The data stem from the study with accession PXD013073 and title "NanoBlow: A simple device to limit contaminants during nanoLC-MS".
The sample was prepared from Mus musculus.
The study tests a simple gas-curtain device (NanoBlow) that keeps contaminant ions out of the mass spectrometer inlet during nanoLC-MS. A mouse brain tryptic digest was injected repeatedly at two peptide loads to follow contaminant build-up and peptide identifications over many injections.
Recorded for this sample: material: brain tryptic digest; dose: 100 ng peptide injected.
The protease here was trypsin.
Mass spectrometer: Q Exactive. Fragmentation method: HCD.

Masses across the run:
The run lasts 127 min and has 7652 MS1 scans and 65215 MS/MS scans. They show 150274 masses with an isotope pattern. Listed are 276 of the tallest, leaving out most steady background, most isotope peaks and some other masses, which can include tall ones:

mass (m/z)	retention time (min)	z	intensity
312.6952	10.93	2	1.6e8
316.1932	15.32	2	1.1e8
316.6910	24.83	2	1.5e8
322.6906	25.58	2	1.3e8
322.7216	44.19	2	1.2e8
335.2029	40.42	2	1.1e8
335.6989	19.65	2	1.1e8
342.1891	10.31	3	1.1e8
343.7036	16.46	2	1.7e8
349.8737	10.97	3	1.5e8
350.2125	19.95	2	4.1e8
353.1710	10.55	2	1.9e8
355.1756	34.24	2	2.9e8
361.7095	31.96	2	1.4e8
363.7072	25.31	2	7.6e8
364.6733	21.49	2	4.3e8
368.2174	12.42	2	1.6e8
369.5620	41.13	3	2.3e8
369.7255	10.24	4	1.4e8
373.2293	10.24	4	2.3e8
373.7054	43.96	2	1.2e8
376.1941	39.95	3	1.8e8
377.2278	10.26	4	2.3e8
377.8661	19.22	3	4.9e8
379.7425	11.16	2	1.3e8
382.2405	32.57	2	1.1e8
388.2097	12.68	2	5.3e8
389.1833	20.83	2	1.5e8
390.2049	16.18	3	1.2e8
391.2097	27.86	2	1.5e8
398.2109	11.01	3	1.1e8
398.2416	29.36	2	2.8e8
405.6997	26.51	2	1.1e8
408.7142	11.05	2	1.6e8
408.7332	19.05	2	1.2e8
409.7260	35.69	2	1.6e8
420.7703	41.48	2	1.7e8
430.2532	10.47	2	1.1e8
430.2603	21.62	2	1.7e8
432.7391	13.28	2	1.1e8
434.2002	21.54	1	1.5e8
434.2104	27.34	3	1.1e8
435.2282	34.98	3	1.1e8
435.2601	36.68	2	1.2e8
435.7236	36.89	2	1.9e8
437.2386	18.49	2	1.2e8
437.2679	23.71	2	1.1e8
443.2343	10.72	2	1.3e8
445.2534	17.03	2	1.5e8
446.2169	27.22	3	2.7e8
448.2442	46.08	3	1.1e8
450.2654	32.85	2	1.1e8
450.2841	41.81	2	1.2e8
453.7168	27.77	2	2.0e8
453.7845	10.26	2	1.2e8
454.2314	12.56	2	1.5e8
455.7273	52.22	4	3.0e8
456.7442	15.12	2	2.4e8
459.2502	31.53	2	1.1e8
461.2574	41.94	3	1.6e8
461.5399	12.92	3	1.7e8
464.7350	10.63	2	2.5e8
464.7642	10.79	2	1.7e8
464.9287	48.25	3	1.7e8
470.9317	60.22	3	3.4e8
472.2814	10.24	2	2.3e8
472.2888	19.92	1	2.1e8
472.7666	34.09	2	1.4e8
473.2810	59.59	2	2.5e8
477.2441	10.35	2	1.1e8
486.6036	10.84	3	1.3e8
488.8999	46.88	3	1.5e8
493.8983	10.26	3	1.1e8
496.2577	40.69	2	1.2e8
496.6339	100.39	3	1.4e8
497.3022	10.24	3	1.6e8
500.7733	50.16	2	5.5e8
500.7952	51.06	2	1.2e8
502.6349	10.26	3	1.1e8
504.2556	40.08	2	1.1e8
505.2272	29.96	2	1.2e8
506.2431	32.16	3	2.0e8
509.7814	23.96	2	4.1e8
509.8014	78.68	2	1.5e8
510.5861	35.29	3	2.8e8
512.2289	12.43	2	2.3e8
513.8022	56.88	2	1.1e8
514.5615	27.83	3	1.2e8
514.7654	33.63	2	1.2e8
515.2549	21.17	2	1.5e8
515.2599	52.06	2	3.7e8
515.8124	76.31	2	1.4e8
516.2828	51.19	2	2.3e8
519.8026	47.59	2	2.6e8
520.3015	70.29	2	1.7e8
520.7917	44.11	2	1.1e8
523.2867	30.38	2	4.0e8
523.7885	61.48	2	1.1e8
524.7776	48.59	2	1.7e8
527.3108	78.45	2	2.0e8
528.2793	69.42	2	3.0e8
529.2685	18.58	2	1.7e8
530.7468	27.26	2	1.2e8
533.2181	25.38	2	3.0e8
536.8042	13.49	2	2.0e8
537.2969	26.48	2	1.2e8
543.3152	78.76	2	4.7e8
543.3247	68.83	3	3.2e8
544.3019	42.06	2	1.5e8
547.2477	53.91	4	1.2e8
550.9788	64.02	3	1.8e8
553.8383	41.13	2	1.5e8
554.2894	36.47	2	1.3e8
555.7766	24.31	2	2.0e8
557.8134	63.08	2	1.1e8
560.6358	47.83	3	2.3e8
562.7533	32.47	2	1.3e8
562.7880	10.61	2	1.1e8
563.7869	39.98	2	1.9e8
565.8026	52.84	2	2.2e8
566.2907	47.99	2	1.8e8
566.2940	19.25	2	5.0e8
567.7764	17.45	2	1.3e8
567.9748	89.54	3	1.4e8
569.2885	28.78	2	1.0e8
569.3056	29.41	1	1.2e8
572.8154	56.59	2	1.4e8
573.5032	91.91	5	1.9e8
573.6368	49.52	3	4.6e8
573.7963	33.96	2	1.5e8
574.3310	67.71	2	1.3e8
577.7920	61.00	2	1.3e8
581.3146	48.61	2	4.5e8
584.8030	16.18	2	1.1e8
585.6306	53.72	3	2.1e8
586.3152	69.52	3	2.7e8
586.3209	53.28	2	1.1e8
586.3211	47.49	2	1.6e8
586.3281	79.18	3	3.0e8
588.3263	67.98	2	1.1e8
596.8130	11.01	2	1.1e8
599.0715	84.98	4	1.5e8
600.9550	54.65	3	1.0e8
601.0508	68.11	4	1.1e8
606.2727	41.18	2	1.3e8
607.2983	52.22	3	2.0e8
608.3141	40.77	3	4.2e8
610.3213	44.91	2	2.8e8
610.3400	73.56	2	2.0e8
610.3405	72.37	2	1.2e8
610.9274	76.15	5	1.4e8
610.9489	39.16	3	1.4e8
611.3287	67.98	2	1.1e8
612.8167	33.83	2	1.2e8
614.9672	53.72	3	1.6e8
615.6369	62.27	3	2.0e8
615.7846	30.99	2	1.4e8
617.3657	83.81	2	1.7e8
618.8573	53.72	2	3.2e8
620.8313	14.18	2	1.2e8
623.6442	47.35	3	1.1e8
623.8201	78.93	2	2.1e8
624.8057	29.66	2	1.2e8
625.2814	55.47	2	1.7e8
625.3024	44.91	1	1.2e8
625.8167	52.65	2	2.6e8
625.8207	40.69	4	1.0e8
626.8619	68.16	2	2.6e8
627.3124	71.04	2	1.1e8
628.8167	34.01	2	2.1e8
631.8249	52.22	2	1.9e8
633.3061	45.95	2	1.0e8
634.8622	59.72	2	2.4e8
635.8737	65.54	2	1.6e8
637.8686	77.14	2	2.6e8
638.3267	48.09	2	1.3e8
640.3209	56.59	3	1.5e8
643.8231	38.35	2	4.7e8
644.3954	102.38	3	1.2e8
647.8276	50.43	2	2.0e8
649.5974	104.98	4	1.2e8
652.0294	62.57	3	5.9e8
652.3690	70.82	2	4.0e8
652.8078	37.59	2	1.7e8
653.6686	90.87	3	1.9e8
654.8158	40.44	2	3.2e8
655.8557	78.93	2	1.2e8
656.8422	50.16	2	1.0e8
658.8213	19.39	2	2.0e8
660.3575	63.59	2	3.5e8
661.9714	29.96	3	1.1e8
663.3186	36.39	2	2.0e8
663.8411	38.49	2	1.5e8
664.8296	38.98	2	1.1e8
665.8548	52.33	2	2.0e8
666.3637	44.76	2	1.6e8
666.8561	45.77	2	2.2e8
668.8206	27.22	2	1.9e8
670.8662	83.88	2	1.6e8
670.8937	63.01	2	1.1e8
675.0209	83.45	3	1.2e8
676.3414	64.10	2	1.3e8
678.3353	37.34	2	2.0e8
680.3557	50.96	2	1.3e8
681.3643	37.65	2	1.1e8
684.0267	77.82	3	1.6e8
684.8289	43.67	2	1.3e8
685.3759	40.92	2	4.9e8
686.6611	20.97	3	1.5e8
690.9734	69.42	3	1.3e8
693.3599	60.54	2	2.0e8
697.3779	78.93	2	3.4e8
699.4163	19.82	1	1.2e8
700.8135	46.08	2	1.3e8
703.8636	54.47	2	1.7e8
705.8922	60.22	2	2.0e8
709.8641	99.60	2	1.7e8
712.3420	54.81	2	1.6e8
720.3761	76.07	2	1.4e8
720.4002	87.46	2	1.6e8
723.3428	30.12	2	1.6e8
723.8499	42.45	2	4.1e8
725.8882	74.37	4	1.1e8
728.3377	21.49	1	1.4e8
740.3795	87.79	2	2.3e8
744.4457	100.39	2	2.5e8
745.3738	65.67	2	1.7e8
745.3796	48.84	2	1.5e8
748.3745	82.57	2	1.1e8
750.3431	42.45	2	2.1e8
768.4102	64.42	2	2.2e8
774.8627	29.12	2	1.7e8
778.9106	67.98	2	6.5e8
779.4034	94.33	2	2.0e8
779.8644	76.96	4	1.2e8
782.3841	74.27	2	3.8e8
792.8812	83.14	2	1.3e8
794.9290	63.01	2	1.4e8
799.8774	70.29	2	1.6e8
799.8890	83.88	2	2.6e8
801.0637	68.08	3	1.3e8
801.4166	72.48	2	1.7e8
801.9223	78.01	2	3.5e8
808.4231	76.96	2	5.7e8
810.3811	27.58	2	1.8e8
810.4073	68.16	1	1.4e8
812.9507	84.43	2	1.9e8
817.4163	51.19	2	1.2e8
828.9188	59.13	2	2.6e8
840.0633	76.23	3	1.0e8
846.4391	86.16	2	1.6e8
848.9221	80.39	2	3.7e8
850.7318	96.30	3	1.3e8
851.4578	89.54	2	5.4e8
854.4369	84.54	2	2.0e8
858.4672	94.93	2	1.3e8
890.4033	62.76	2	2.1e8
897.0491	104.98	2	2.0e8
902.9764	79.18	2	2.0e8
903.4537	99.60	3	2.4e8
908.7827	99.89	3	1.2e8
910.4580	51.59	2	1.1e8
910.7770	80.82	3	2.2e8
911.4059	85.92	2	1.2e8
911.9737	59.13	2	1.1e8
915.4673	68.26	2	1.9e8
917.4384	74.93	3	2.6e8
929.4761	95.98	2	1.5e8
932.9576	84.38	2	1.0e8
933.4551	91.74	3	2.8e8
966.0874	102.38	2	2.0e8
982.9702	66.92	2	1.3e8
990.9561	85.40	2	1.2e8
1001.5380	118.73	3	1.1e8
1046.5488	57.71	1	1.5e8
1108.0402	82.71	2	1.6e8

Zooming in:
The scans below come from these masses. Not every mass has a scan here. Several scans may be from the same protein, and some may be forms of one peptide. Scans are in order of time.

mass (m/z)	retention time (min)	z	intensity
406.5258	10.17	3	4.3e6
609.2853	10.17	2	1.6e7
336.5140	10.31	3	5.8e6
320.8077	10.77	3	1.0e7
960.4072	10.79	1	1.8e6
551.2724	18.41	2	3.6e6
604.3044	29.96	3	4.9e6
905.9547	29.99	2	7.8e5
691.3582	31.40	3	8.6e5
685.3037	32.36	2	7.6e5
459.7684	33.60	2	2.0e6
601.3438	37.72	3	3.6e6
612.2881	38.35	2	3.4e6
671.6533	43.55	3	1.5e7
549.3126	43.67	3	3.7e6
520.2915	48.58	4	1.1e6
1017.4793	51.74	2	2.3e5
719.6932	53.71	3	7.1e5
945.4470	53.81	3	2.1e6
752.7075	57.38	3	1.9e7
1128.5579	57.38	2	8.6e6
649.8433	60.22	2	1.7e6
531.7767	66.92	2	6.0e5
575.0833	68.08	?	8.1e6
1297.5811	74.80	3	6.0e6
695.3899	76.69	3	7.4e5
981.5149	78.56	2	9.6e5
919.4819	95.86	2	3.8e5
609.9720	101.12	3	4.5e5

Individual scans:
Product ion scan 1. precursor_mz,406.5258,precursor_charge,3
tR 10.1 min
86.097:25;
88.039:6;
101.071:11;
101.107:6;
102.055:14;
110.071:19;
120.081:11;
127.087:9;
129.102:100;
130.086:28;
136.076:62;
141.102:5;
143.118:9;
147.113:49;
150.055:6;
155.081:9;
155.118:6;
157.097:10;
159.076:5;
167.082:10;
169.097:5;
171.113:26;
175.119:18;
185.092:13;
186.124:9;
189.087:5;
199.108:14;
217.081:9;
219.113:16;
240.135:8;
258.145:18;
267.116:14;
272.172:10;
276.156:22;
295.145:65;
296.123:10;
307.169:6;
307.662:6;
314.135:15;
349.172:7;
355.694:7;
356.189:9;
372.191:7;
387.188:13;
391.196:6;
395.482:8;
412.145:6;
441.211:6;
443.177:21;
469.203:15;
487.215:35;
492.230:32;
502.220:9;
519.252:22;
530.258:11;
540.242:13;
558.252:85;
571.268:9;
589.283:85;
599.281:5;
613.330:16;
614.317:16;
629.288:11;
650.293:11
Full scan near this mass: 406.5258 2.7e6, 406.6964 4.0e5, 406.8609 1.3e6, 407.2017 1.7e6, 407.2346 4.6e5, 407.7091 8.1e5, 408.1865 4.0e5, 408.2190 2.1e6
Interpretation: KGEGDAAPSEEK, probability 0.99
From: Neuromodulin (Gap43, P06837)
Fragment assignments: 88.039 [immonium D] | 101.107 [a1] | 102.055 [immonium E] | 129.102 [y1-H2O] | 130.086 [y1-NH3] | 147.113 [y1] | 157.097 [int PS-CO] | 167.082 [int PS-H2O] | 169.097 [b2-NH3] | 185.092 [int PS] | 186.124 [b2] | 189.087 [int SE-CO] | 217.081 [int SE] | 240.135 [int AAP] | 258.145 [y2-H2O] | 276.156 [y2] | 295.145 [y5^2] | 296.123 [int PSE-H2O] | 314.135 [int PSE] | 372.191 [b4] | 387.188 [y3-H2O] | 443.177 [int PSEE] | 469.203 [b5-H2O] | 487.215 [b5] | 492.230 [y4] | 530.258 [a6] | 540.242 [b6-H2O] | 558.252 [b6] | 571.268 [y5-H2O] | 589.283 [y5] | 629.288 [b7]

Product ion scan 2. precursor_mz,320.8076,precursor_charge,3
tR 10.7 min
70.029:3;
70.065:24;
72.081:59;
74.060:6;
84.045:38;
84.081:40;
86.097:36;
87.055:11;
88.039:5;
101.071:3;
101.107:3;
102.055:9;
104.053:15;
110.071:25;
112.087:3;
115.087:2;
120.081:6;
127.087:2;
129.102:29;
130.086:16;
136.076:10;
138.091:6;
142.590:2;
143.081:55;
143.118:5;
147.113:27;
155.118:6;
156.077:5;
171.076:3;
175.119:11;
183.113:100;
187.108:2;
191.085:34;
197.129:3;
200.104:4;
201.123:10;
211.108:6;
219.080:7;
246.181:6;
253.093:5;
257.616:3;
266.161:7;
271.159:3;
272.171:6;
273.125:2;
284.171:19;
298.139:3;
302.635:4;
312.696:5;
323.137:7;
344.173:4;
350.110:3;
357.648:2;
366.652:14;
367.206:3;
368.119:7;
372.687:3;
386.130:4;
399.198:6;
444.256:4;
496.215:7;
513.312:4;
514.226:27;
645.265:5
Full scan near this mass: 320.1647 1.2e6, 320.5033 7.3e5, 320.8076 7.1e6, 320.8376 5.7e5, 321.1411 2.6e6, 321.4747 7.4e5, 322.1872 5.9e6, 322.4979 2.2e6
Interpretation: EVSMDDHK, probability 0.99
From: Sodium/potassium-transporting ATPase subunit alpha-1 (Atp1a1, Q8VDN2)
Fragment assignments: 72.081 [immonium V] | 74.060 [y1^2] | 84.045 [immonium E-H2O] | 84.081 [immonium K-NH3] | 88.039 [immonium D] | 101.107 [immonium K] | 102.055 [a1] | 104.053 [immonium M] | 110.071 [immonium H] | 129.102 [y1-H2O] | 130.086 [y1-NH3] | 142.590 [y2^2] | 147.113 [y1] | 200.104 [y3^2] | 201.123 [a2] | 211.108 [b2-H2O] | 257.616 [y4^2] | 266.161 [y2-H2O] | 284.171 [y2] | 298.139 [b3-H2O] | 323.137 [y5^2] | 357.648 [y6-H2O^2] | 366.652 [y6^2] | 368.119 [int DDH] | 399.198 [y3] | 496.215 [y4-H2O] | 514.226 [y4] | 645.265 [y5]

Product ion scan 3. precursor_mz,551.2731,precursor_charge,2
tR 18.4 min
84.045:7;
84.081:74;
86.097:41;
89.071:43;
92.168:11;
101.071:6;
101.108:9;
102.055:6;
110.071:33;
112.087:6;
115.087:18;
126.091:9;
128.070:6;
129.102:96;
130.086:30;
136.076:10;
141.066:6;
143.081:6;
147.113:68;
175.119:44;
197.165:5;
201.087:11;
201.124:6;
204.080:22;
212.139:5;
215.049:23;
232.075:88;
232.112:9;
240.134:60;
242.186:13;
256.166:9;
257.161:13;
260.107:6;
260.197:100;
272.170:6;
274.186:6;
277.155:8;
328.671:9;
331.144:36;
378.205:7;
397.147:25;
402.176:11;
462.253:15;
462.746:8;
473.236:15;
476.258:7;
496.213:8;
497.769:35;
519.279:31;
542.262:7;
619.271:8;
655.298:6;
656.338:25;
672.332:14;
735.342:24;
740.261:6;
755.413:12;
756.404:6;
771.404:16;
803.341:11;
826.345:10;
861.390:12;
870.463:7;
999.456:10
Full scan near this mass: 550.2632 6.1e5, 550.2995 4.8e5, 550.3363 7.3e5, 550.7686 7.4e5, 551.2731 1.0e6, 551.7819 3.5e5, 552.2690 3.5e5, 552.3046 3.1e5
Interpretation: AC[Carbamidomethyl]VVH[Oxidation]GSDLK, probability 0.65; else something unlisted, probability 0.35
From: Sodium/potassium-transporting ATPase subunit alpha-1 (Atp1a1, Q8VDN2) (or a close relative), if the peptide is right
Fragment assignments: 84.081 [immonium K-NH3] | 86.097 [immonium L/I] | 101.108 [immonium K] | 110.071 [immonium H] | 129.102 [y1-H2O] | 130.086 [y1-NH3] | 147.113 [y1] | 204.080 [a2] | 232.075 [b2] | 242.186 [y2-H2O] | 260.197 [y2] | 331.144 [b3] | 462.253 [y4] | 519.279 [y5] | 542.262 [p-H2O^2] | 655.298 [y6-NH3] | 672.332 [y6] | 771.404 [y7] | 870.463 [y8]

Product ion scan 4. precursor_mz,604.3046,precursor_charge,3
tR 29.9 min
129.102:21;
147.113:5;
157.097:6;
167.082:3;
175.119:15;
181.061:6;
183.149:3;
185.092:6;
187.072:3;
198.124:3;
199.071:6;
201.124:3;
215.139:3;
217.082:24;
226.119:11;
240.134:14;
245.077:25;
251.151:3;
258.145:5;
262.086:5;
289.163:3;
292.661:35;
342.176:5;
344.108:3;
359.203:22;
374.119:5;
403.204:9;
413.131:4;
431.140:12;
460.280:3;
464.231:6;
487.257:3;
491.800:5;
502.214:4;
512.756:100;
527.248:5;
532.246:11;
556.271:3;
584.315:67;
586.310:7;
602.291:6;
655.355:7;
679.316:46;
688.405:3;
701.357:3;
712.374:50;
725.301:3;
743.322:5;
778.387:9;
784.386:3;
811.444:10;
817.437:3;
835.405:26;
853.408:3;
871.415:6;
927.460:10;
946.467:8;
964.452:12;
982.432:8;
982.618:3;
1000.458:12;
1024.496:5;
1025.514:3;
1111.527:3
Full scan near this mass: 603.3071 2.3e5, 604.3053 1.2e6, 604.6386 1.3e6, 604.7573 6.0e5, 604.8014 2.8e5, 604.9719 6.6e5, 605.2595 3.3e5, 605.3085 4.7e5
Interpretation: EKPLSGGDSEVGAPQPSR, probability 0.99
From: Protein bassoon (Bsn, O88737)
Fragment assignments: 175.119 [y1] | 226.119 [int GAP] | 240.134 [b2-H2O] | 258.145 [b2] | 292.661 [y5^2] | 342.176 [y3-NH3] | 359.203 [y3] | 527.248 [int PLSGGD] | 584.315 [y5] | 655.355 [y6] | 712.374 [y7] | 784.386 [b8] | 811.444 [y8] | 853.408 [b9-H2O] | 871.415 [b9] | 1000.458 [b10]

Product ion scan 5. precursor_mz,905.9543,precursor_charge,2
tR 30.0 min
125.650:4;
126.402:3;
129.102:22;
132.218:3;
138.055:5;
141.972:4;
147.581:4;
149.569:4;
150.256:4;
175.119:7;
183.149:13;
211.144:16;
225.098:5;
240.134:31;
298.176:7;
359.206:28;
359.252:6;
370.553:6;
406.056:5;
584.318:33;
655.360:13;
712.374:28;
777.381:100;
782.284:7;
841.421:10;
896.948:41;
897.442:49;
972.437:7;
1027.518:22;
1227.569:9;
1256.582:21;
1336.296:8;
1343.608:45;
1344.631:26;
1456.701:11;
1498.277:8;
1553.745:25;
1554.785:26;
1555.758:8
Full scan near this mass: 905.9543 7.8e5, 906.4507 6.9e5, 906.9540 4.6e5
The same neutral mass as scan 4, in a different charge state and at about the same time. The peaks in common include that scan's y1, y3, y5, y6 and y7.
Interpretation: EKPLSGGDSEVGAPQPSR, probability 0.99
From: Protein bassoon (Bsn, O88737)
Fragment assignments: 175.119 [y1] | 183.149 [int PL-CO] | 211.144 [int PL] | 240.134 [b2-H2O] | 298.176 [int PLS] | 359.206 [y3] | 584.318 [y5] | 655.360 [y6] | 712.374 [y7] | 777.381 [y16^2] | 841.421 [y17^2] | 896.948 [p-H2O^2] | 897.442 [p-NH3^2] | 1027.518 [y10] | 1227.569 [b13] | 1256.582 [y13] | 1343.608 [y14] | 1456.701 [y15] | 1553.745 [y16]

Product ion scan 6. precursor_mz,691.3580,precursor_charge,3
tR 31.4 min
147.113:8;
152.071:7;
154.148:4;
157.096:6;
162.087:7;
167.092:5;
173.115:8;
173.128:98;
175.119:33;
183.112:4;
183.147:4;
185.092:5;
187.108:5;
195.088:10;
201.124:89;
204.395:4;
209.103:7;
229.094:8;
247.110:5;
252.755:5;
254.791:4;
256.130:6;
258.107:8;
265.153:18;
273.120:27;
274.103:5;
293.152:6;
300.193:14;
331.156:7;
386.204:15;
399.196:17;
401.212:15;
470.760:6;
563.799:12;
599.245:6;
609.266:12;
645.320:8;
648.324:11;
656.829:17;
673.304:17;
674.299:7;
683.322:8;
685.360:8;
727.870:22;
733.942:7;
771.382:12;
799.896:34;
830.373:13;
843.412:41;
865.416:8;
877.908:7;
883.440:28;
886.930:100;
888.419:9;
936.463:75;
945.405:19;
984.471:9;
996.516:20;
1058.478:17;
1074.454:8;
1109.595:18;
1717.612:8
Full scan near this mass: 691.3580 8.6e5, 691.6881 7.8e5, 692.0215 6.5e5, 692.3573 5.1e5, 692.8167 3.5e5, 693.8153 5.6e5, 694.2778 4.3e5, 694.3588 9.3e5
Interpretation: TVVSSGSAAGEGEVRPSTPQR, probability 0.99
From: XK-related protein 4 (Xkr4, Q5GH67)
Fragment assignments: 157.096 [int PS-CO] | 173.128 [a2] | 175.119 [y1] | 183.112 [b2-H2O] | 185.092 [int PS] | 187.108 [int VS] | 201.124 [b2] | 258.107 [int AGE] | 300.193 [b3] | 563.799 [y10^2] | 648.324 [y12-NH3^2] | 656.829 [y12^2] | 685.360 [y6] | 727.870 [y14^2] | 771.382 [y15^2] | 799.896 [y16^2] | 843.412 [y17^2] | 886.930 [y18^2] | 936.463 [y19^2]

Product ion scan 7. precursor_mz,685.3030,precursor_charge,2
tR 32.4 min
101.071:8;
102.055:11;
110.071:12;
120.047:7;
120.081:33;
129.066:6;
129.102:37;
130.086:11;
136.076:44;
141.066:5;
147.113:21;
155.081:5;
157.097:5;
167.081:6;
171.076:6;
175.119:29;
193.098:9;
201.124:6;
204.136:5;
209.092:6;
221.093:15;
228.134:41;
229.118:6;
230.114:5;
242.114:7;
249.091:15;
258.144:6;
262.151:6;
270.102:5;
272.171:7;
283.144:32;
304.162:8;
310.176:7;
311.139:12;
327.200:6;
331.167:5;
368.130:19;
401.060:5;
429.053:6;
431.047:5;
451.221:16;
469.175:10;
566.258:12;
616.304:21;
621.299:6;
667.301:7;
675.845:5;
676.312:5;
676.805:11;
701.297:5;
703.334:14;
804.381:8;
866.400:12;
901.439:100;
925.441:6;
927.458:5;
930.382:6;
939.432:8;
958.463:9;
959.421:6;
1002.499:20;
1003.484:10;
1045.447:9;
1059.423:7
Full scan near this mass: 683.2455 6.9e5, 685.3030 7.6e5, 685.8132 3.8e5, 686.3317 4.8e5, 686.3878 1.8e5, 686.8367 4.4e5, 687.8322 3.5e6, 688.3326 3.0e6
Interpretation: GYM[Oxidation]TPTSPAGSER, probability 0.99
From: Protein bassoon (Bsn, O88737)
Fragment assignments: 101.071 [int AG-CO] | 102.055 [immonium E] | 129.066 [int AG] | 136.076 [immonium Y] | 175.119 [y1] | 193.098 [a2] | 221.093 [b2] | 249.091 [int M[Oxidation]T] | 304.162 [y2] | 368.130 [b3] | 451.221 [y9^2] | 469.175 [b4] | 566.258 [y11-H2O^2] | 616.304 [y6] | 676.312 [p-H2O^2] | 676.805 [p-NH3^2] | 703.334 [y7] | 804.381 [y8] | 901.439 [y9] | 1002.499 [y10]

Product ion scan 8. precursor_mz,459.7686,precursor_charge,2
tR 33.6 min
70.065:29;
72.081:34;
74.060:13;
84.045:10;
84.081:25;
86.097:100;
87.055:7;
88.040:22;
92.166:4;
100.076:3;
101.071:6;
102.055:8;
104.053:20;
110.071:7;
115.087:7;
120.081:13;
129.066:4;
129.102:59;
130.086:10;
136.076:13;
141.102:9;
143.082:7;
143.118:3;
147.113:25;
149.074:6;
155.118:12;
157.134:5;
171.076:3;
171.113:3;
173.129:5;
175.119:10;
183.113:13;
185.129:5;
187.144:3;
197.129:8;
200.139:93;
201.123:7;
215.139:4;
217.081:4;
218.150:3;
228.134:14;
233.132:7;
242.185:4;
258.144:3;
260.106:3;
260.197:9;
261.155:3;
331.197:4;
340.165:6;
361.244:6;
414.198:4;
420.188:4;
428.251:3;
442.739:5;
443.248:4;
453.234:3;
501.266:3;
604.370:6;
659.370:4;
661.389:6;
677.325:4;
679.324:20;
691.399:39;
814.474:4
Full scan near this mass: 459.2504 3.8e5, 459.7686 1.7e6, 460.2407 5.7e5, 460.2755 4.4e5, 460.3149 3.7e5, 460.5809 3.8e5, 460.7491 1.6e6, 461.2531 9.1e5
Interpretation: NISGSVTLK, probability 0.99
From: Protein PALS2 (Pals2, Q9JLB0)
Fragment assignments: 72.081 [immonium V] | 74.060 [immonium T] | 84.081 [immonium K-NH3] | 86.097 [immonium L/I] | 87.055 [a1] | 129.102 [y1-H2O] | 130.086 [y1-NH3] | 147.113 [y1] | 173.129 [int IS-CO] | 183.113 [int IS-H2O] | 187.144 [int TL-CO] | 197.129 [int TL-H2O] | 200.139 [a2] | 201.123 [int IS] | 215.139 [int TL] | 228.134 [b2] | 242.185 [y2-H2O] | 258.144 [int ISG] | 260.197 [y2] | 361.244 [y3] | 604.370 [y6] | 691.399 [y7]

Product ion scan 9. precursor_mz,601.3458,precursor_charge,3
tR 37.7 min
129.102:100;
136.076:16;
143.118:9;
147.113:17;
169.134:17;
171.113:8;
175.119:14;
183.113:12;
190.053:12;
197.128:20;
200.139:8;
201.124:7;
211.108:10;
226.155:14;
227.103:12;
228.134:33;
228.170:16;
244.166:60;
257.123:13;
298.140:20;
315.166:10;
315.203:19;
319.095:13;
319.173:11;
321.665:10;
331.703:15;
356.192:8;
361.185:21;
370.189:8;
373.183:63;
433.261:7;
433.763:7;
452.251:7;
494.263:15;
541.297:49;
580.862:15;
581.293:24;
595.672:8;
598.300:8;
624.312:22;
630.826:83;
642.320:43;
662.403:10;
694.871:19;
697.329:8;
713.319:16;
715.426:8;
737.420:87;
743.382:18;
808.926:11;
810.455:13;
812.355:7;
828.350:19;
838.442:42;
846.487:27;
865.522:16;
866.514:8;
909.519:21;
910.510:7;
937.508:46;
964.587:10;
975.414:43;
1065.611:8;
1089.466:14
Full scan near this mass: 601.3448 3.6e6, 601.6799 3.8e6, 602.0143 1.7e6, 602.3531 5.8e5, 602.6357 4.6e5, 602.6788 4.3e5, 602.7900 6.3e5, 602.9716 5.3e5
Interpretation: RTDPATPVVKPVPEAPK, probability 0.99
From: Protein bassoon (Bsn, O88737)
Fragment assignments: 129.102 [y1-H2O] | 147.113 [y1] | 169.134 [int PV-CO] | 197.128 [int PV] | 226.155 [y2-H2O] | 227.103 [int PE] | 228.170 [int VK] | 244.166 [y2] | 298.140 [int PEA] | 315.203 [y3] | 321.665 [b6^2] | 361.185 [b7-H2O^2] | 370.189 [b7^2] | 373.183 [b3] | 433.261 [y8^2] | 433.763 [y8^2 iso1] | 494.263 [int PVPEA] | 541.297 [y5] | 580.862 [y11^2] | 595.672 [p-NH3^3] | 624.312 [b6-H2O] | 642.320 [b6] | 715.426 [y14^2] | 737.420 [y7] | 838.442 [b8] | 865.522 [y8] | 909.519 [a9] | 937.508 [b9] | 964.587 [y9] | 1065.611 [b10]
Further peaks fit a co-eluting peptide: AVGGAPSPPPPVR (2+), giving 171.113 [b2] | 175.119 [y1] | 228.134 [b3] | 356.192 [b5] | 662.403 [y6] | 846.487 [y8]

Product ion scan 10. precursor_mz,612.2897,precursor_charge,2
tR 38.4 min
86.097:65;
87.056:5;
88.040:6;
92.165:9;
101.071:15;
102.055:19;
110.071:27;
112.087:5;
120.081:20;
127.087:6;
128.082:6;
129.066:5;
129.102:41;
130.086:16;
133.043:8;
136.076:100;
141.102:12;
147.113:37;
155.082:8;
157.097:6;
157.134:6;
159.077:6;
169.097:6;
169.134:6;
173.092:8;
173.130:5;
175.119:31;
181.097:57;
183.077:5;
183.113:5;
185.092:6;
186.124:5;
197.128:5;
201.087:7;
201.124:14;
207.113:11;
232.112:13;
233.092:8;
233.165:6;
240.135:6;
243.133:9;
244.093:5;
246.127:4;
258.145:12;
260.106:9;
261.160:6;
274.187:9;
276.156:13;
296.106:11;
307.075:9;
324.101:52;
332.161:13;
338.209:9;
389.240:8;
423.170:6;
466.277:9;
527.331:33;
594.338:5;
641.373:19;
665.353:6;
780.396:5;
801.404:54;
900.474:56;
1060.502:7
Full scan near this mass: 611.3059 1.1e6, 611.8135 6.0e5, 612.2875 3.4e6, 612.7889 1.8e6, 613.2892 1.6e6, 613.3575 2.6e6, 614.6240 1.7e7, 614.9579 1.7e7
Interpretation: YC[Carbamidomethyl]VC[Carbamidomethyl]NPGVVR, probability 0.99
From: IQ motif and SEC7 domain-containing protein 1 (Iqsec1, Q8R0S2)
Fragment assignments: 87.056 [immonium N] | 112.087 [immonium R-NH3] | 133.043 [immonium C(cam)] | 136.076 [immonium Y] | 175.119 [y1] | 274.187 [y2] | 296.106 [a2] | 324.101 [b2] | 423.170 [b3] | 527.331 [y5] | 641.373 [y6] | 801.404 [y7] | 900.474 [y8] | 1060.502 [y9]

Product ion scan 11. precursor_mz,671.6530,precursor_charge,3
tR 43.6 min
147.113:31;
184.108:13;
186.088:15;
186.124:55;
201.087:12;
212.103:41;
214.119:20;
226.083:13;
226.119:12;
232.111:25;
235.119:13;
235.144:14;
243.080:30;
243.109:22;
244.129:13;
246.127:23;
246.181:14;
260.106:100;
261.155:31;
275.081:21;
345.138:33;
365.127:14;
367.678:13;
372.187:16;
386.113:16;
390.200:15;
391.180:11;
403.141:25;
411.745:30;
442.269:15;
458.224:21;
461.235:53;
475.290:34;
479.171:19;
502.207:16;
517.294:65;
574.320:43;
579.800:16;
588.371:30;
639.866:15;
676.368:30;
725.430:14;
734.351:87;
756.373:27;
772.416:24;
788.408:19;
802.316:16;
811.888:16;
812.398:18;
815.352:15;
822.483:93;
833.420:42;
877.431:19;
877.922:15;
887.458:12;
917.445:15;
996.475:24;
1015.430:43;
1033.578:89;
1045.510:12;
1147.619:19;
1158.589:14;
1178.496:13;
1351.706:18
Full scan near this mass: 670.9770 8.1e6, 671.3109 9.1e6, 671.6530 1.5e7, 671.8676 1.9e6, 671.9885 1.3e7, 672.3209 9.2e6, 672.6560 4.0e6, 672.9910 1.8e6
Interpretation: VC[Carbamidomethyl]NQC[Carbamidomethyl]GFNPNPHLTQVK, probability 0.99
From: Protein bassoon (Bsn, O88737)
Fragment assignments: 147.113 [y1] | 184.108 [int NP-CO] | 212.103 [int NP] | 232.111 [a2] | 235.119 [int PH] | 243.109 [int NQ] | 246.181 [y2] | 260.106 [b2] | 275.081 [int C[Carbamidomethyl]N] | 365.127 [int C[Carbamidomethyl]GF] | 403.141 [int C[Carbamidomethyl]NQ] | 411.745 [y7^2] | 442.269 [int LTQV] | 475.290 [y4] | 479.171 [int C[Carbamidomethyl]GFN] | 502.207 [b4] | 517.294 [y9^2] | 574.320 [y10^2] | 588.371 [y5] | 725.430 [y6] | 756.373 [y13^2] | 811.888 [y14-NH3^2] | 822.483 [y7] | 877.431 [y15^2] | 1033.578 [y9] | 1147.619 [y10] | 1351.706 [y12]
Further peaks fit a co-eluting peptide: NVDKNDEAEYVC[Carbamidomethyl]IAENK (3+), giving 214.119 [b2] | 261.155 [y2] | 390.200 [y3] | 461.235 [y4] | 734.351 [y6] | 815.352 [b7] | 833.420 [y7] | 996.475 [y8] | 1015.430 [b9] | 1178.496 [b10]

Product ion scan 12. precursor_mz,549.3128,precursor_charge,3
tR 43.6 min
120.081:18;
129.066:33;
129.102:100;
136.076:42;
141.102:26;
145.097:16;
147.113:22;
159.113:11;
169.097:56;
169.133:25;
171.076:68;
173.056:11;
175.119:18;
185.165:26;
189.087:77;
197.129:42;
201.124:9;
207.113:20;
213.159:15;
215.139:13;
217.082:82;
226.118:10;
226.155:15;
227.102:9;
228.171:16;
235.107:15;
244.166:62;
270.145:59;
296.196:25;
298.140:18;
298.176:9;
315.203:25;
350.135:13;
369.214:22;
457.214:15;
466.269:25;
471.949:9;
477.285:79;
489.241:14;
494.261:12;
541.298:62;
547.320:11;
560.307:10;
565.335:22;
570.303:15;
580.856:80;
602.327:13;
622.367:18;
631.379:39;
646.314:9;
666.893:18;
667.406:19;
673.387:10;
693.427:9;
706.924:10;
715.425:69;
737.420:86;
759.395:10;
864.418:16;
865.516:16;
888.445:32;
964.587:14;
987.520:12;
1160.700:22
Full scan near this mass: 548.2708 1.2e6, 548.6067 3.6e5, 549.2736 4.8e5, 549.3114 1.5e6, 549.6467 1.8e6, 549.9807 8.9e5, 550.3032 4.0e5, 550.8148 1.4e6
Compared with scan 9, this peptide measures about 156.10 Da lighter. Recurring here: scan 9's y2, y3, y5, y7, y8, y9, y11^2 and y14^2. Moved by the same mass: that scan's b3 to 217.082 (b2 here).
Interpretation: TDPATPVVKPVPEAPK, probability 0.99
From: Protein bassoon (Bsn, O88737)
Fragment assignments: 129.102 [y1-H2O] | 141.102 [int PA-CO] | 147.113 [y1] | 169.097 [int PA] | 169.133 [int PV-CO] | 189.087 [a2] | 197.129 [int PV] | 217.082 [b2] | 226.155 [y2-H2O] | 227.102 [int PE] | 228.171 [int VK] | 244.166 [y2] | 270.145 [int PAT] | 296.196 [int PVV] | 298.140 [int PEA] | 298.176 [y3-NH3] | 315.203 [y3] | 369.214 [y7^2] | 466.269 [int PATPV] | 477.285 [y14^3] | 494.261 [int PVPEA] | 541.298 [y5] | 565.335 [int PATPVV] | 580.856 [y11^2] | 631.379 [y12^2] | 666.893 [y13^2] | 715.425 [y14^2] | 737.420 [y7] | 865.516 [y8] | 964.587 [y9] | 1160.700 [y11]

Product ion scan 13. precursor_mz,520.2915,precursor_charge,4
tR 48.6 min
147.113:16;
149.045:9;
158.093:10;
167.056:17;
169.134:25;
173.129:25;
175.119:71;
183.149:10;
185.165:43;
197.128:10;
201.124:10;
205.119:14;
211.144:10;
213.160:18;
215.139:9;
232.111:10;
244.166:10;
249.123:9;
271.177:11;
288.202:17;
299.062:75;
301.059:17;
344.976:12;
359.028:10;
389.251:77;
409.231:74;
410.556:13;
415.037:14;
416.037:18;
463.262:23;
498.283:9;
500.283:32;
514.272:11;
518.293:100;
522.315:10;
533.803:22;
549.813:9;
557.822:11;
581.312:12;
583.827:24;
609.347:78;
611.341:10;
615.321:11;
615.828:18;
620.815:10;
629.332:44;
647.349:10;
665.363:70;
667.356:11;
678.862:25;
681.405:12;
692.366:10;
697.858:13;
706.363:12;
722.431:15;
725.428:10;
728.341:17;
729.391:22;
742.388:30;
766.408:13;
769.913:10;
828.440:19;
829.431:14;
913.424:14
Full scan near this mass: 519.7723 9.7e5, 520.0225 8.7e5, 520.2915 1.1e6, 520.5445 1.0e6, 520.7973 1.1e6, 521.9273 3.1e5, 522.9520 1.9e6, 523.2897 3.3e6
Interpretation: KPIGSLHHGLGC[Carbamidomethyl]VLSLPHR, probability 0.90
From: IQ motif and SEC7 domain-containing protein 1 (Iqsec1, Q8R0S2)
Fragment assignments: 158.093 [y1-NH3] | 175.119 [y1] | 205.119 [y3^2] | 409.231 [y3] | 522.315 [y4] | 609.347 [y5] | 620.815 [b12-NH3^2] | 629.332 [b12^2] | 678.862 [b13^2] | 722.431 [y6] | 769.913 [b15-H2O^2]
Further peaks fit a co-eluting peptide: IMRPDDANVAGNVHGGTILK (4+), giving 147.113 [y1] | 498.283 [b4] | 725.428 [y7] | 728.341 [b6] | 913.424 [b8]

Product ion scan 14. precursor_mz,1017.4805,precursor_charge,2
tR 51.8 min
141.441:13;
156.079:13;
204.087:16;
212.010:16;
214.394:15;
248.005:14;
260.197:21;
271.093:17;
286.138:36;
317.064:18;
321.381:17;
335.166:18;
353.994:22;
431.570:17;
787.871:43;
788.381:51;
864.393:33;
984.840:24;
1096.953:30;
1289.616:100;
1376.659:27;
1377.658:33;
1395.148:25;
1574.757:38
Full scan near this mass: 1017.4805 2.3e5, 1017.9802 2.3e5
Interpretation: SSLGDPTSPSQLGC[Carbamidomethyl]GAGSDLK, probability 0.90
From: Ubiquitin carboxyl-terminal hydrolase MINDY-2 (Mindy2, Q6PDI6)
Fragment assignments: 260.197 [y2] | 286.138 [int LGD] | 787.871 [y16^2] | 864.393 [y9] | 1289.616 [y13] | 1376.659 [y14] | 1377.658 [y14 iso1] | 1574.757 [y16]

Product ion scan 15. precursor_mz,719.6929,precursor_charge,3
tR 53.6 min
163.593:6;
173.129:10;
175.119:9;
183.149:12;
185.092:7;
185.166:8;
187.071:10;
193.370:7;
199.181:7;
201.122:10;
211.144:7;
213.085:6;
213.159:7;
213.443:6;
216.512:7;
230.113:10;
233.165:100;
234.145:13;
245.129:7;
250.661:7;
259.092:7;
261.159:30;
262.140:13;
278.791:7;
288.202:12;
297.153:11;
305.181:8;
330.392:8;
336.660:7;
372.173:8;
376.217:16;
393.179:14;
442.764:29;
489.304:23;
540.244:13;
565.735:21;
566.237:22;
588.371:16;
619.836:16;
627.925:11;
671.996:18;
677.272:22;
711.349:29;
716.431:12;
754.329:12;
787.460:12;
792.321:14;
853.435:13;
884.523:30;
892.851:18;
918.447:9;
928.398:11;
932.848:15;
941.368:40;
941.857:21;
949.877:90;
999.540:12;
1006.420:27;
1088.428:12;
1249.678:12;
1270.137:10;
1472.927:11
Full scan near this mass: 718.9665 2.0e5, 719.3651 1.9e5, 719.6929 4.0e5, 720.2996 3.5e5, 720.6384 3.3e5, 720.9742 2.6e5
Interpretation: AAPLC[Carbamidomethyl]KEEEEDPAQVLAASK picked at isotope +1, probability 0.90
From: Ubiquitin carboxyl-terminal hydrolase MINDY-2 (Mindy2, Q6PDI6)
Fragment assignments: 234.145 [y2] | 305.181 [y3] | 376.217 [y4] | 442.764 [y9^2] | 489.304 [y5] | 588.371 [y6] | 671.996 [y18^3] | 716.431 [y7] | 787.460 [y8] | 884.523 [y9] | 999.540 [y10]

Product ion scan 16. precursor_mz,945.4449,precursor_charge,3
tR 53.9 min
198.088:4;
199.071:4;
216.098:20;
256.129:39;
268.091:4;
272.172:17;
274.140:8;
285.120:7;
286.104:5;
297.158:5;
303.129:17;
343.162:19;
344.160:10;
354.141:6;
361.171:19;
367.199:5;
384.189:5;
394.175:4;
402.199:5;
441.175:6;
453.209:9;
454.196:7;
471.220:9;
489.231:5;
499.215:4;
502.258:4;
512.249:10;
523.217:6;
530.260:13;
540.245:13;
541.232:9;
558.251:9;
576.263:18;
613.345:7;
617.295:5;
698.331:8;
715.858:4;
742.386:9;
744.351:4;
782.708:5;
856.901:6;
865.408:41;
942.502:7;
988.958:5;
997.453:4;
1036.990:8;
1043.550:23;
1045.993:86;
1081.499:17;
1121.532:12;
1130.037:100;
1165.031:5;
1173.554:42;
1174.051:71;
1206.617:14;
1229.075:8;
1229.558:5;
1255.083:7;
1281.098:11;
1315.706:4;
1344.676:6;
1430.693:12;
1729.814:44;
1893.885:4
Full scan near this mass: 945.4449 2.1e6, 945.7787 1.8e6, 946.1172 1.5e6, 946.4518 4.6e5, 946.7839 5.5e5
Interpretation: SSVSQSPAPTYPSDSHYTSLEQNVPR, probability 0.99
From: Protein bassoon (Bsn, O88737)
Fragment assignments: 198.088 [int SQ-H2O] | 216.098 [int SQ] | 256.129 [b3-H2O] | 272.172 [y2] | 274.140 [b3] | 285.120 [int SQS-H2O] | 303.129 [int SQS] | 343.162 [b4-H2O] | 361.171 [b4] | 367.199 [int PAPT] | 384.189 [int QSPA] | 402.199 [int SVSQ] | 471.220 [b5-H2O] | 489.231 [b5] | 530.260 [int PAPTY] | 558.251 [b6-H2O] | 576.263 [b6] | 613.345 [y5] | 715.858 [y12^2] | 742.386 [y6] | 744.351 [b8] | 856.901 [y15-NH3^2] | 865.408 [y15^2] | 942.502 [y8] | 988.958 [y17-NH3^2] | 1036.990 [y18-H2O^2] | 1043.550 [y9] | 1045.993 [y18^2] | 1121.532 [y20-NH3^2] | 1130.037 [y20^2] | 1165.031 [y21-NH3^2] | 1173.554 [y21^2] | 1174.051 [y21^2 iso1] | 1206.617 [y10] | 1229.075 [y22-NH3^2] | 1281.098 [y23^2] | 1430.693 [y12] | 1729.814 [y15]

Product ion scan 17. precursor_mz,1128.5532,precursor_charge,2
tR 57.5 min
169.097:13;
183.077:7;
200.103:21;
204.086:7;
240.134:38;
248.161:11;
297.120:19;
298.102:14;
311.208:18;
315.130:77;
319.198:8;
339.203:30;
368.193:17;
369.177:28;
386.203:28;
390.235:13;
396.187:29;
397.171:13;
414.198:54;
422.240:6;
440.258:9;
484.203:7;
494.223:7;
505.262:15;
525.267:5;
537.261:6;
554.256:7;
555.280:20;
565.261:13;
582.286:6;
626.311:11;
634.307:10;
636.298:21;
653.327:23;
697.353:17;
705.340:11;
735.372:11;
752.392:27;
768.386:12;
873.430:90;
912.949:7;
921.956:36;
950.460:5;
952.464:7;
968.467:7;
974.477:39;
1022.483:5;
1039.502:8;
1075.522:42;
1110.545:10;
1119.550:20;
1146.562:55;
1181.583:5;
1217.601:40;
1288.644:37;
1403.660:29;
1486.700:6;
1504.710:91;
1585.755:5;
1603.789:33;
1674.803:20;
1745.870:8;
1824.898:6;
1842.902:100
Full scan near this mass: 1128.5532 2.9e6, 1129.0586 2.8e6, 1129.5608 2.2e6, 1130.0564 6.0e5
Interpretation: QADVPAAVTDAAATTPAAEDAATK, probability 0.99
From: Neuromodulin (Gap43, P06837)
Fragment assignments: 169.097 [int PA] | 183.077 [b2-NH3] | 200.103 [b2] | 240.134 [int PAA] | 248.161 [y2] | 297.120 [b3-H2O] | 298.102 [b3-NH3] | 315.130 [b3] | 319.198 [y3] | 339.203 [int VPAA] | 369.177 [int PAAE] | 386.203 [a4] | 390.235 [y4] | 396.187 [b4-H2O] | 397.171 [b4-NH3] | 414.198 [b4] | 484.203 [int PAAED] | 494.223 [b5-NH3] | 505.262 [y5] | 555.280 [int PAAVTD] | 565.261 [b6-NH3] | 582.286 [b6] | 634.307 [y6] | 636.298 [b7-NH3] | 653.327 [b7] | 705.340 [y7] | 735.372 [b8-NH3] | 752.392 [b8] | 873.430 [y9] | 912.949 [y20-H2O^2] | 921.956 [y20^2] | 950.460 [b10-H2O] | 968.467 [b10] | 974.477 [y10] | 1022.483 [b11-NH3] | 1039.502 [b11] | 1075.522 [y11] | 1110.545 [b12] | 1119.550 [p-H2O^2] | 1146.562 [y12] | 1181.583 [b13] | 1217.601 [y13] | 1288.644 [y14] | 1403.660 [y15] | 1486.700 [y16-H2O] | 1504.710 [y16] | 1585.755 [y17-H2O] | 1603.789 [y17] | 1674.803 [y18] | 1745.870 [y19] | 1824.898 [y20-H2O] | 1842.902 [y20]

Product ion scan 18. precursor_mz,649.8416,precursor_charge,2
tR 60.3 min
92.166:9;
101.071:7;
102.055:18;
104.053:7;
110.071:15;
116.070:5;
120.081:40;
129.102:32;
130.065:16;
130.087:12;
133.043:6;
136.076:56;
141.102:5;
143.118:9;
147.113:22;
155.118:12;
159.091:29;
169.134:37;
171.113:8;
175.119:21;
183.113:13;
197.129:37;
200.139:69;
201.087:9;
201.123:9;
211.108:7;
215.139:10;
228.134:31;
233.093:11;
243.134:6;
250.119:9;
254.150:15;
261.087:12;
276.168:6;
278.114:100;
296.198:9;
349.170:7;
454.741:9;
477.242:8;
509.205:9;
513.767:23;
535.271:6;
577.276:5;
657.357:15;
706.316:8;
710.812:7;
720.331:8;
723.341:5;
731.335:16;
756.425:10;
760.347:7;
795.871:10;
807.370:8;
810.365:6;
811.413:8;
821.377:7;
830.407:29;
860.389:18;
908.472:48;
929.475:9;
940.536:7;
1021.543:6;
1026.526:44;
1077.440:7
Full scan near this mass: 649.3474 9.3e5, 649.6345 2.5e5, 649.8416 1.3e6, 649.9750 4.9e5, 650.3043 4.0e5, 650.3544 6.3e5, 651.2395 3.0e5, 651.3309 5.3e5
Interpretation: YNIPYIETSAK, probability 0.99
From: Ras-related protein M-Ras (Mras, O08989)
Fragment assignments: 102.055 [immonium E] | 129.102 [y1-H2O] | 130.087 [y1-NH3] | 136.076 [immonium Y] | 147.113 [y1] | 200.139 [y2-H2O] | 201.123 [y2-NH3] | 250.119 [a2] | 261.087 [b2-NH3] | 278.114 [b2] | 454.741 [y8^2] | 535.271 [y5] | 811.413 [y7] | 908.472 [y8]

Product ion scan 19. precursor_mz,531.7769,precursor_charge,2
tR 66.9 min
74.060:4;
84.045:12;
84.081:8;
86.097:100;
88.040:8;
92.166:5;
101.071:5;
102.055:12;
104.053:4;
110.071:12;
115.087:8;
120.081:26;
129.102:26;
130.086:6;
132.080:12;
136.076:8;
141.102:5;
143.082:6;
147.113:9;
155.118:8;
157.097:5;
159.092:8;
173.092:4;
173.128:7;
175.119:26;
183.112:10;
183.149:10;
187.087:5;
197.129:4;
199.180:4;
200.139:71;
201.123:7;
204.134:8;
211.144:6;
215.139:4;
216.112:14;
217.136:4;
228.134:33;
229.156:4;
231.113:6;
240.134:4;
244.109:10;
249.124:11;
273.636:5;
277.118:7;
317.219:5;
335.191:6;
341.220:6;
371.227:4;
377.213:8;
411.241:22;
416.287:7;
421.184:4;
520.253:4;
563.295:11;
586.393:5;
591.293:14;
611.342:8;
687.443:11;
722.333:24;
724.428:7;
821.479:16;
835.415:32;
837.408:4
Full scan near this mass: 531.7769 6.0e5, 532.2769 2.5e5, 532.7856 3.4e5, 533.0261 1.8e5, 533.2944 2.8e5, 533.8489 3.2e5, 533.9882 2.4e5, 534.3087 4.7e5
Interpretation: NIIMAVMDR, probability 0.99
From: Regulating synaptic membrane exocytosis protein 1 (Rims1, Q99NE5)
Fragment assignments: 86.097 [immonium L/I] | 88.040 [immonium D] | 104.053 [immonium M] | 175.119 [y1] | 200.139 [a2] | 228.134 [b2] | 341.220 [b3] | 421.184 [y3] | 520.253 [y4] | 591.293 [y5] | 722.333 [y6] | 835.415 [y7]

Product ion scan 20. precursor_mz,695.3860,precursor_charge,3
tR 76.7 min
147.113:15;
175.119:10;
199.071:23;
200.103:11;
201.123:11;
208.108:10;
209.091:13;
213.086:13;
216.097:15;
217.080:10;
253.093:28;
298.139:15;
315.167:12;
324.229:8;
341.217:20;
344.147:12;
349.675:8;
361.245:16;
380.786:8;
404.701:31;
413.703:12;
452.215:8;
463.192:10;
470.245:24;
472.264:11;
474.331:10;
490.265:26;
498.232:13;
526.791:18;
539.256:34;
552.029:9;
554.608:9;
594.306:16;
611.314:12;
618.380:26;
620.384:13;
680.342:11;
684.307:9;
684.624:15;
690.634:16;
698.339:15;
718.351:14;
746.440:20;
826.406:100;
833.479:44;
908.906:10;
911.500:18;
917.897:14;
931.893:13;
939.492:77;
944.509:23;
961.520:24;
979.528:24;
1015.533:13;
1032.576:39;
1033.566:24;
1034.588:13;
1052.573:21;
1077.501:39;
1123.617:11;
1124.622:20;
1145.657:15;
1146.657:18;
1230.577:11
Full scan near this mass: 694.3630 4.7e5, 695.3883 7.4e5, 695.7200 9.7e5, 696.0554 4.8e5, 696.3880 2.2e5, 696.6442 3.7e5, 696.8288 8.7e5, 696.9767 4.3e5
Interpretation: RPDEISQILAQSQGSITLK, probability 0.99
From: MAGUK p55 subfamily member 3 (Mpp3, O88910)
Fragment assignments: 147.113 [y1] | 200.103 [int AQ] | 201.123 [int IS] | 213.086 [int PD] | 216.097 [int SQ] | 349.675 [b6^2] | 361.245 [y3] | 404.701 [b7-H2O^2] | 413.703 [b7^2] | 470.245 [b8^2] | 472.264 [y9-H2O^2] | 474.331 [y4] | 498.232 [b4] | 526.791 [b9^2] | 611.314 [b5] | 618.380 [y6] | 680.342 [b6-H2O] | 698.339 [b6] | 746.440 [y7] | 826.406 [b7] | 833.479 [y8] | 911.500 [a8] | 939.492 [b8] | 944.509 [y9-NH3] | 961.520 [y9] | 1015.533 [y10-NH3] | 1032.576 [y10] | 1052.573 [b9] | 1123.617 [b10] | 1145.657 [y11] | 1146.657 [y11 iso1]

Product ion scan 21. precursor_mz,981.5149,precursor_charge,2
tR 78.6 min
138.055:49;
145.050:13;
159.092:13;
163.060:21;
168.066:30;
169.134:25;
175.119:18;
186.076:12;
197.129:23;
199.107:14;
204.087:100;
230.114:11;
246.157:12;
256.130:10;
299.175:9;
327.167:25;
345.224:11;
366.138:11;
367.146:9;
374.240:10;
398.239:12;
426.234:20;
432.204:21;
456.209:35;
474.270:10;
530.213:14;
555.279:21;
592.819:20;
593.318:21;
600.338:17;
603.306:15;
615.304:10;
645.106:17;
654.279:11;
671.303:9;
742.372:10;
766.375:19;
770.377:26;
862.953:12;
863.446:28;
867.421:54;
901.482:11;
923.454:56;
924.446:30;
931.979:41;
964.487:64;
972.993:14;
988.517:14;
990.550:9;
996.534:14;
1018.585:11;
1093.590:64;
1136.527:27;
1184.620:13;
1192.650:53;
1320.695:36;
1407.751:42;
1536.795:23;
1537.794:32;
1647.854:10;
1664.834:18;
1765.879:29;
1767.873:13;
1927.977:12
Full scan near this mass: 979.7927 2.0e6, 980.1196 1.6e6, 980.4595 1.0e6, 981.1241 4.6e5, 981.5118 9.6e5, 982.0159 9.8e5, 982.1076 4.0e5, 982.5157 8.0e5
Interpretation: VPTGAESQVLLTYEEVAR, probability 0.99
From: MAGUK p55 subfamily member 3 (Mpp3, O88910)
Fragment assignments: 169.134 [a2] | 175.119 [y1] | 197.129 [b2] | 199.107 [int PT] | 230.114 [int TGA] | 246.157 [y2] | 256.130 [int PTG] | 327.167 [int PTGA] | 345.224 [y3] | 398.239 [a5] | 426.234 [b5] | 456.209 [int PTGAE] | 474.270 [y4] | 555.279 [b6] | 603.306 [y5] | 742.372 [a8] | 766.375 [y6] | 770.377 [b8] | 867.421 [y7] | 931.979 [y17^2] | 972.993 [p-NH3^2] | 1093.590 [y9] | 1192.650 [y10] | 1407.751 [y12] | 1536.795 [y13] | 1537.794 [y13 iso1] | 1664.834 [y15] | 1765.879 [y16]

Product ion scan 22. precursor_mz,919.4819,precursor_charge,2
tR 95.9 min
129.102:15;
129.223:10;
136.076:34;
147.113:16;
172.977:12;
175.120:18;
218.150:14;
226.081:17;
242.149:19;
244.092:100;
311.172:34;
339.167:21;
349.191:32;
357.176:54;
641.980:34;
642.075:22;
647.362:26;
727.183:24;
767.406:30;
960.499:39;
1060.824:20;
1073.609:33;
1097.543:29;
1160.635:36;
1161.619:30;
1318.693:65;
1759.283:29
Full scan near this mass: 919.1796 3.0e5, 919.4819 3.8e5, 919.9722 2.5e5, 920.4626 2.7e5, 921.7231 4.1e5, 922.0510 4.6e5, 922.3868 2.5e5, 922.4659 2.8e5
Interpretation: ENLYGTSLEAIQAVMAK, probability 0.99
From: MAGUK p55 subfamily member 3 (Mpp3, O88910)
Fragment assignments: 129.102 [y1-H2O] | 136.076 [immonium Y] | 147.113 [y1] | 218.150 [y2] | 226.081 [b2-H2O] | 242.149 [int IQ] | 244.092 [b2] | 339.167 [b3-H2O] | 349.191 [y3] | 357.176 [b3] | 647.362 [y6] | 1073.609 [y10] | 1160.635 [y11] | 1318.693 [y13]

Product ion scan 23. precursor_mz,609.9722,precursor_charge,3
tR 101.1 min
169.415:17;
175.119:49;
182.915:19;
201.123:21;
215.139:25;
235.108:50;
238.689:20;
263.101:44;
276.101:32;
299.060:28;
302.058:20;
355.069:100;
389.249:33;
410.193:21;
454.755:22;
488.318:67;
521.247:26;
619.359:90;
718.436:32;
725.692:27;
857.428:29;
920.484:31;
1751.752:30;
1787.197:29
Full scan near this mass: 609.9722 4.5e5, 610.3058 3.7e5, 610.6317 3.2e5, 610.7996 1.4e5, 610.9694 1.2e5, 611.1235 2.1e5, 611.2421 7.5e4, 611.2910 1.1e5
Interpretation: SGMISGLDFSDVMVTIR, probability 0.90
From: Electrogenic aspartate/glutamate antiporter SLC25A12, mitochondrial (Slc25a12, Q8BH59)
Fragment assignments: 175.119 [y1] | 276.101 [b3] | 389.249 [y3] | 488.318 [y4] | 619.359 [y5] | 920.484 [y8]

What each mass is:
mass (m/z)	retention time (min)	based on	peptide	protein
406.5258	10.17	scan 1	KGEGDAAPSEEK	Gap43
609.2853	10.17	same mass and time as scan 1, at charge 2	KGEGDAAPSEEK	Gap43
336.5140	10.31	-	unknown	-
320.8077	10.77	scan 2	EVSMDDHK	Atp1a1
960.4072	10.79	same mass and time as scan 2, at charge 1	EVSMDDHK	Atp1a1
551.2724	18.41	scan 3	AC[Carbamidomethyl]VVH[Oxidation]GSDLK (uncertain)	Atp1a1 (or a close relative), if the peptide is right
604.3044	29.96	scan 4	EKPLSGGDSEVGAPQPSR	Bsn
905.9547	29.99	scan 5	EKPLSGGDSEVGAPQPSR	Bsn
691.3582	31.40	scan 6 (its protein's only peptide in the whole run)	TVVSSGSAAGEGEVRPSTPQR	Xkr4 (rests on one peptide)
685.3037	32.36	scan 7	GYM[Oxidation]TPTSPAGSER	Bsn
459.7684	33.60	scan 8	NISGSVTLK	Pals2
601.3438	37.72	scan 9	RTDPATPVVKPVPEAPK	Bsn
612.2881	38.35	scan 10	YC[Carbamidomethyl]VC[Carbamidomethyl]NPGVVR	Iqsec1
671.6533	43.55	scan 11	VC[Carbamidomethyl]NQC[Carbamidomethyl]GFNPNPHLTQVK	Bsn
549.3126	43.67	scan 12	TDPATPVVKPVPEAPK	Bsn
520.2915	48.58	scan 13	KPIGSLHHGLGC[Carbamidomethyl]VLSLPHR	Iqsec1
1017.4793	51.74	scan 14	SSLGDPTSPSQLGC[Carbamidomethyl]GAGSDLK	Mindy2
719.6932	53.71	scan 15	AAPLC[Carbamidomethyl]KEEEEDPAQVLAASK picked at isotope +1	Mindy2
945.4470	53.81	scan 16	SSVSQSPAPTYPSDSHYTSLEQNVPR	Bsn
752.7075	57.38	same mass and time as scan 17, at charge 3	QADVPAAVTDAAATTPAAEDAATK	Gap43
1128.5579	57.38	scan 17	QADVPAAVTDAAATTPAAEDAATK	Gap43
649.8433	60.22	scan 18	YNIPYIETSAK	Mras
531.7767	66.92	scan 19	NIIMAVMDR	Rims1
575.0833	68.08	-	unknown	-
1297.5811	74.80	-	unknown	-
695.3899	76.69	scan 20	RPDEISQILAQSQGSITLK	Mpp3
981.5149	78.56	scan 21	VPTGAESQVLLTYEEVAR	Mpp3
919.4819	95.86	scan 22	ENLYGTSLEAIQAVMAK	Mpp3
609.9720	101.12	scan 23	SGMISGLDFSDVMVTIR	Slc25a12

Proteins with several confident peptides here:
- Scans 1 and 17: 2 peptides of Neuromodulin (Gap43, P06837). These scans cover residues 114-125 and 158-181 of its 227 residues.
- Scans 4, 5, 7, 9, 11, 12 and 16: 6 peptides of Protein bassoon (Bsn, O88737). These scans cover residues 194-210, 654-670, 1401-1413, 1456-1473 and 3213-3238 of its 3942 residues.
- Scans 10 and 13: 2 peptides of IQ motif and SEC7 domain-containing protein 1 (Iqsec1, Q8R0S2). These scans cover residues 633-642 and 731-749 of its 961 residues.
- Scans 14 and 15: 2 peptides of Ubiquitin carboxyl-terminal hydrolase MINDY-2 (Mindy2, Q6PDI6). These scans cover residues 56-76 and 193-212 of its 601 residues.
- Scans 20, 21 and 22: 3 peptides of MAGUK p55 subfamily member 3 (Mpp3, O88910). These scans cover residues 195-213, 359-376 and 459-475 of its 568 residues.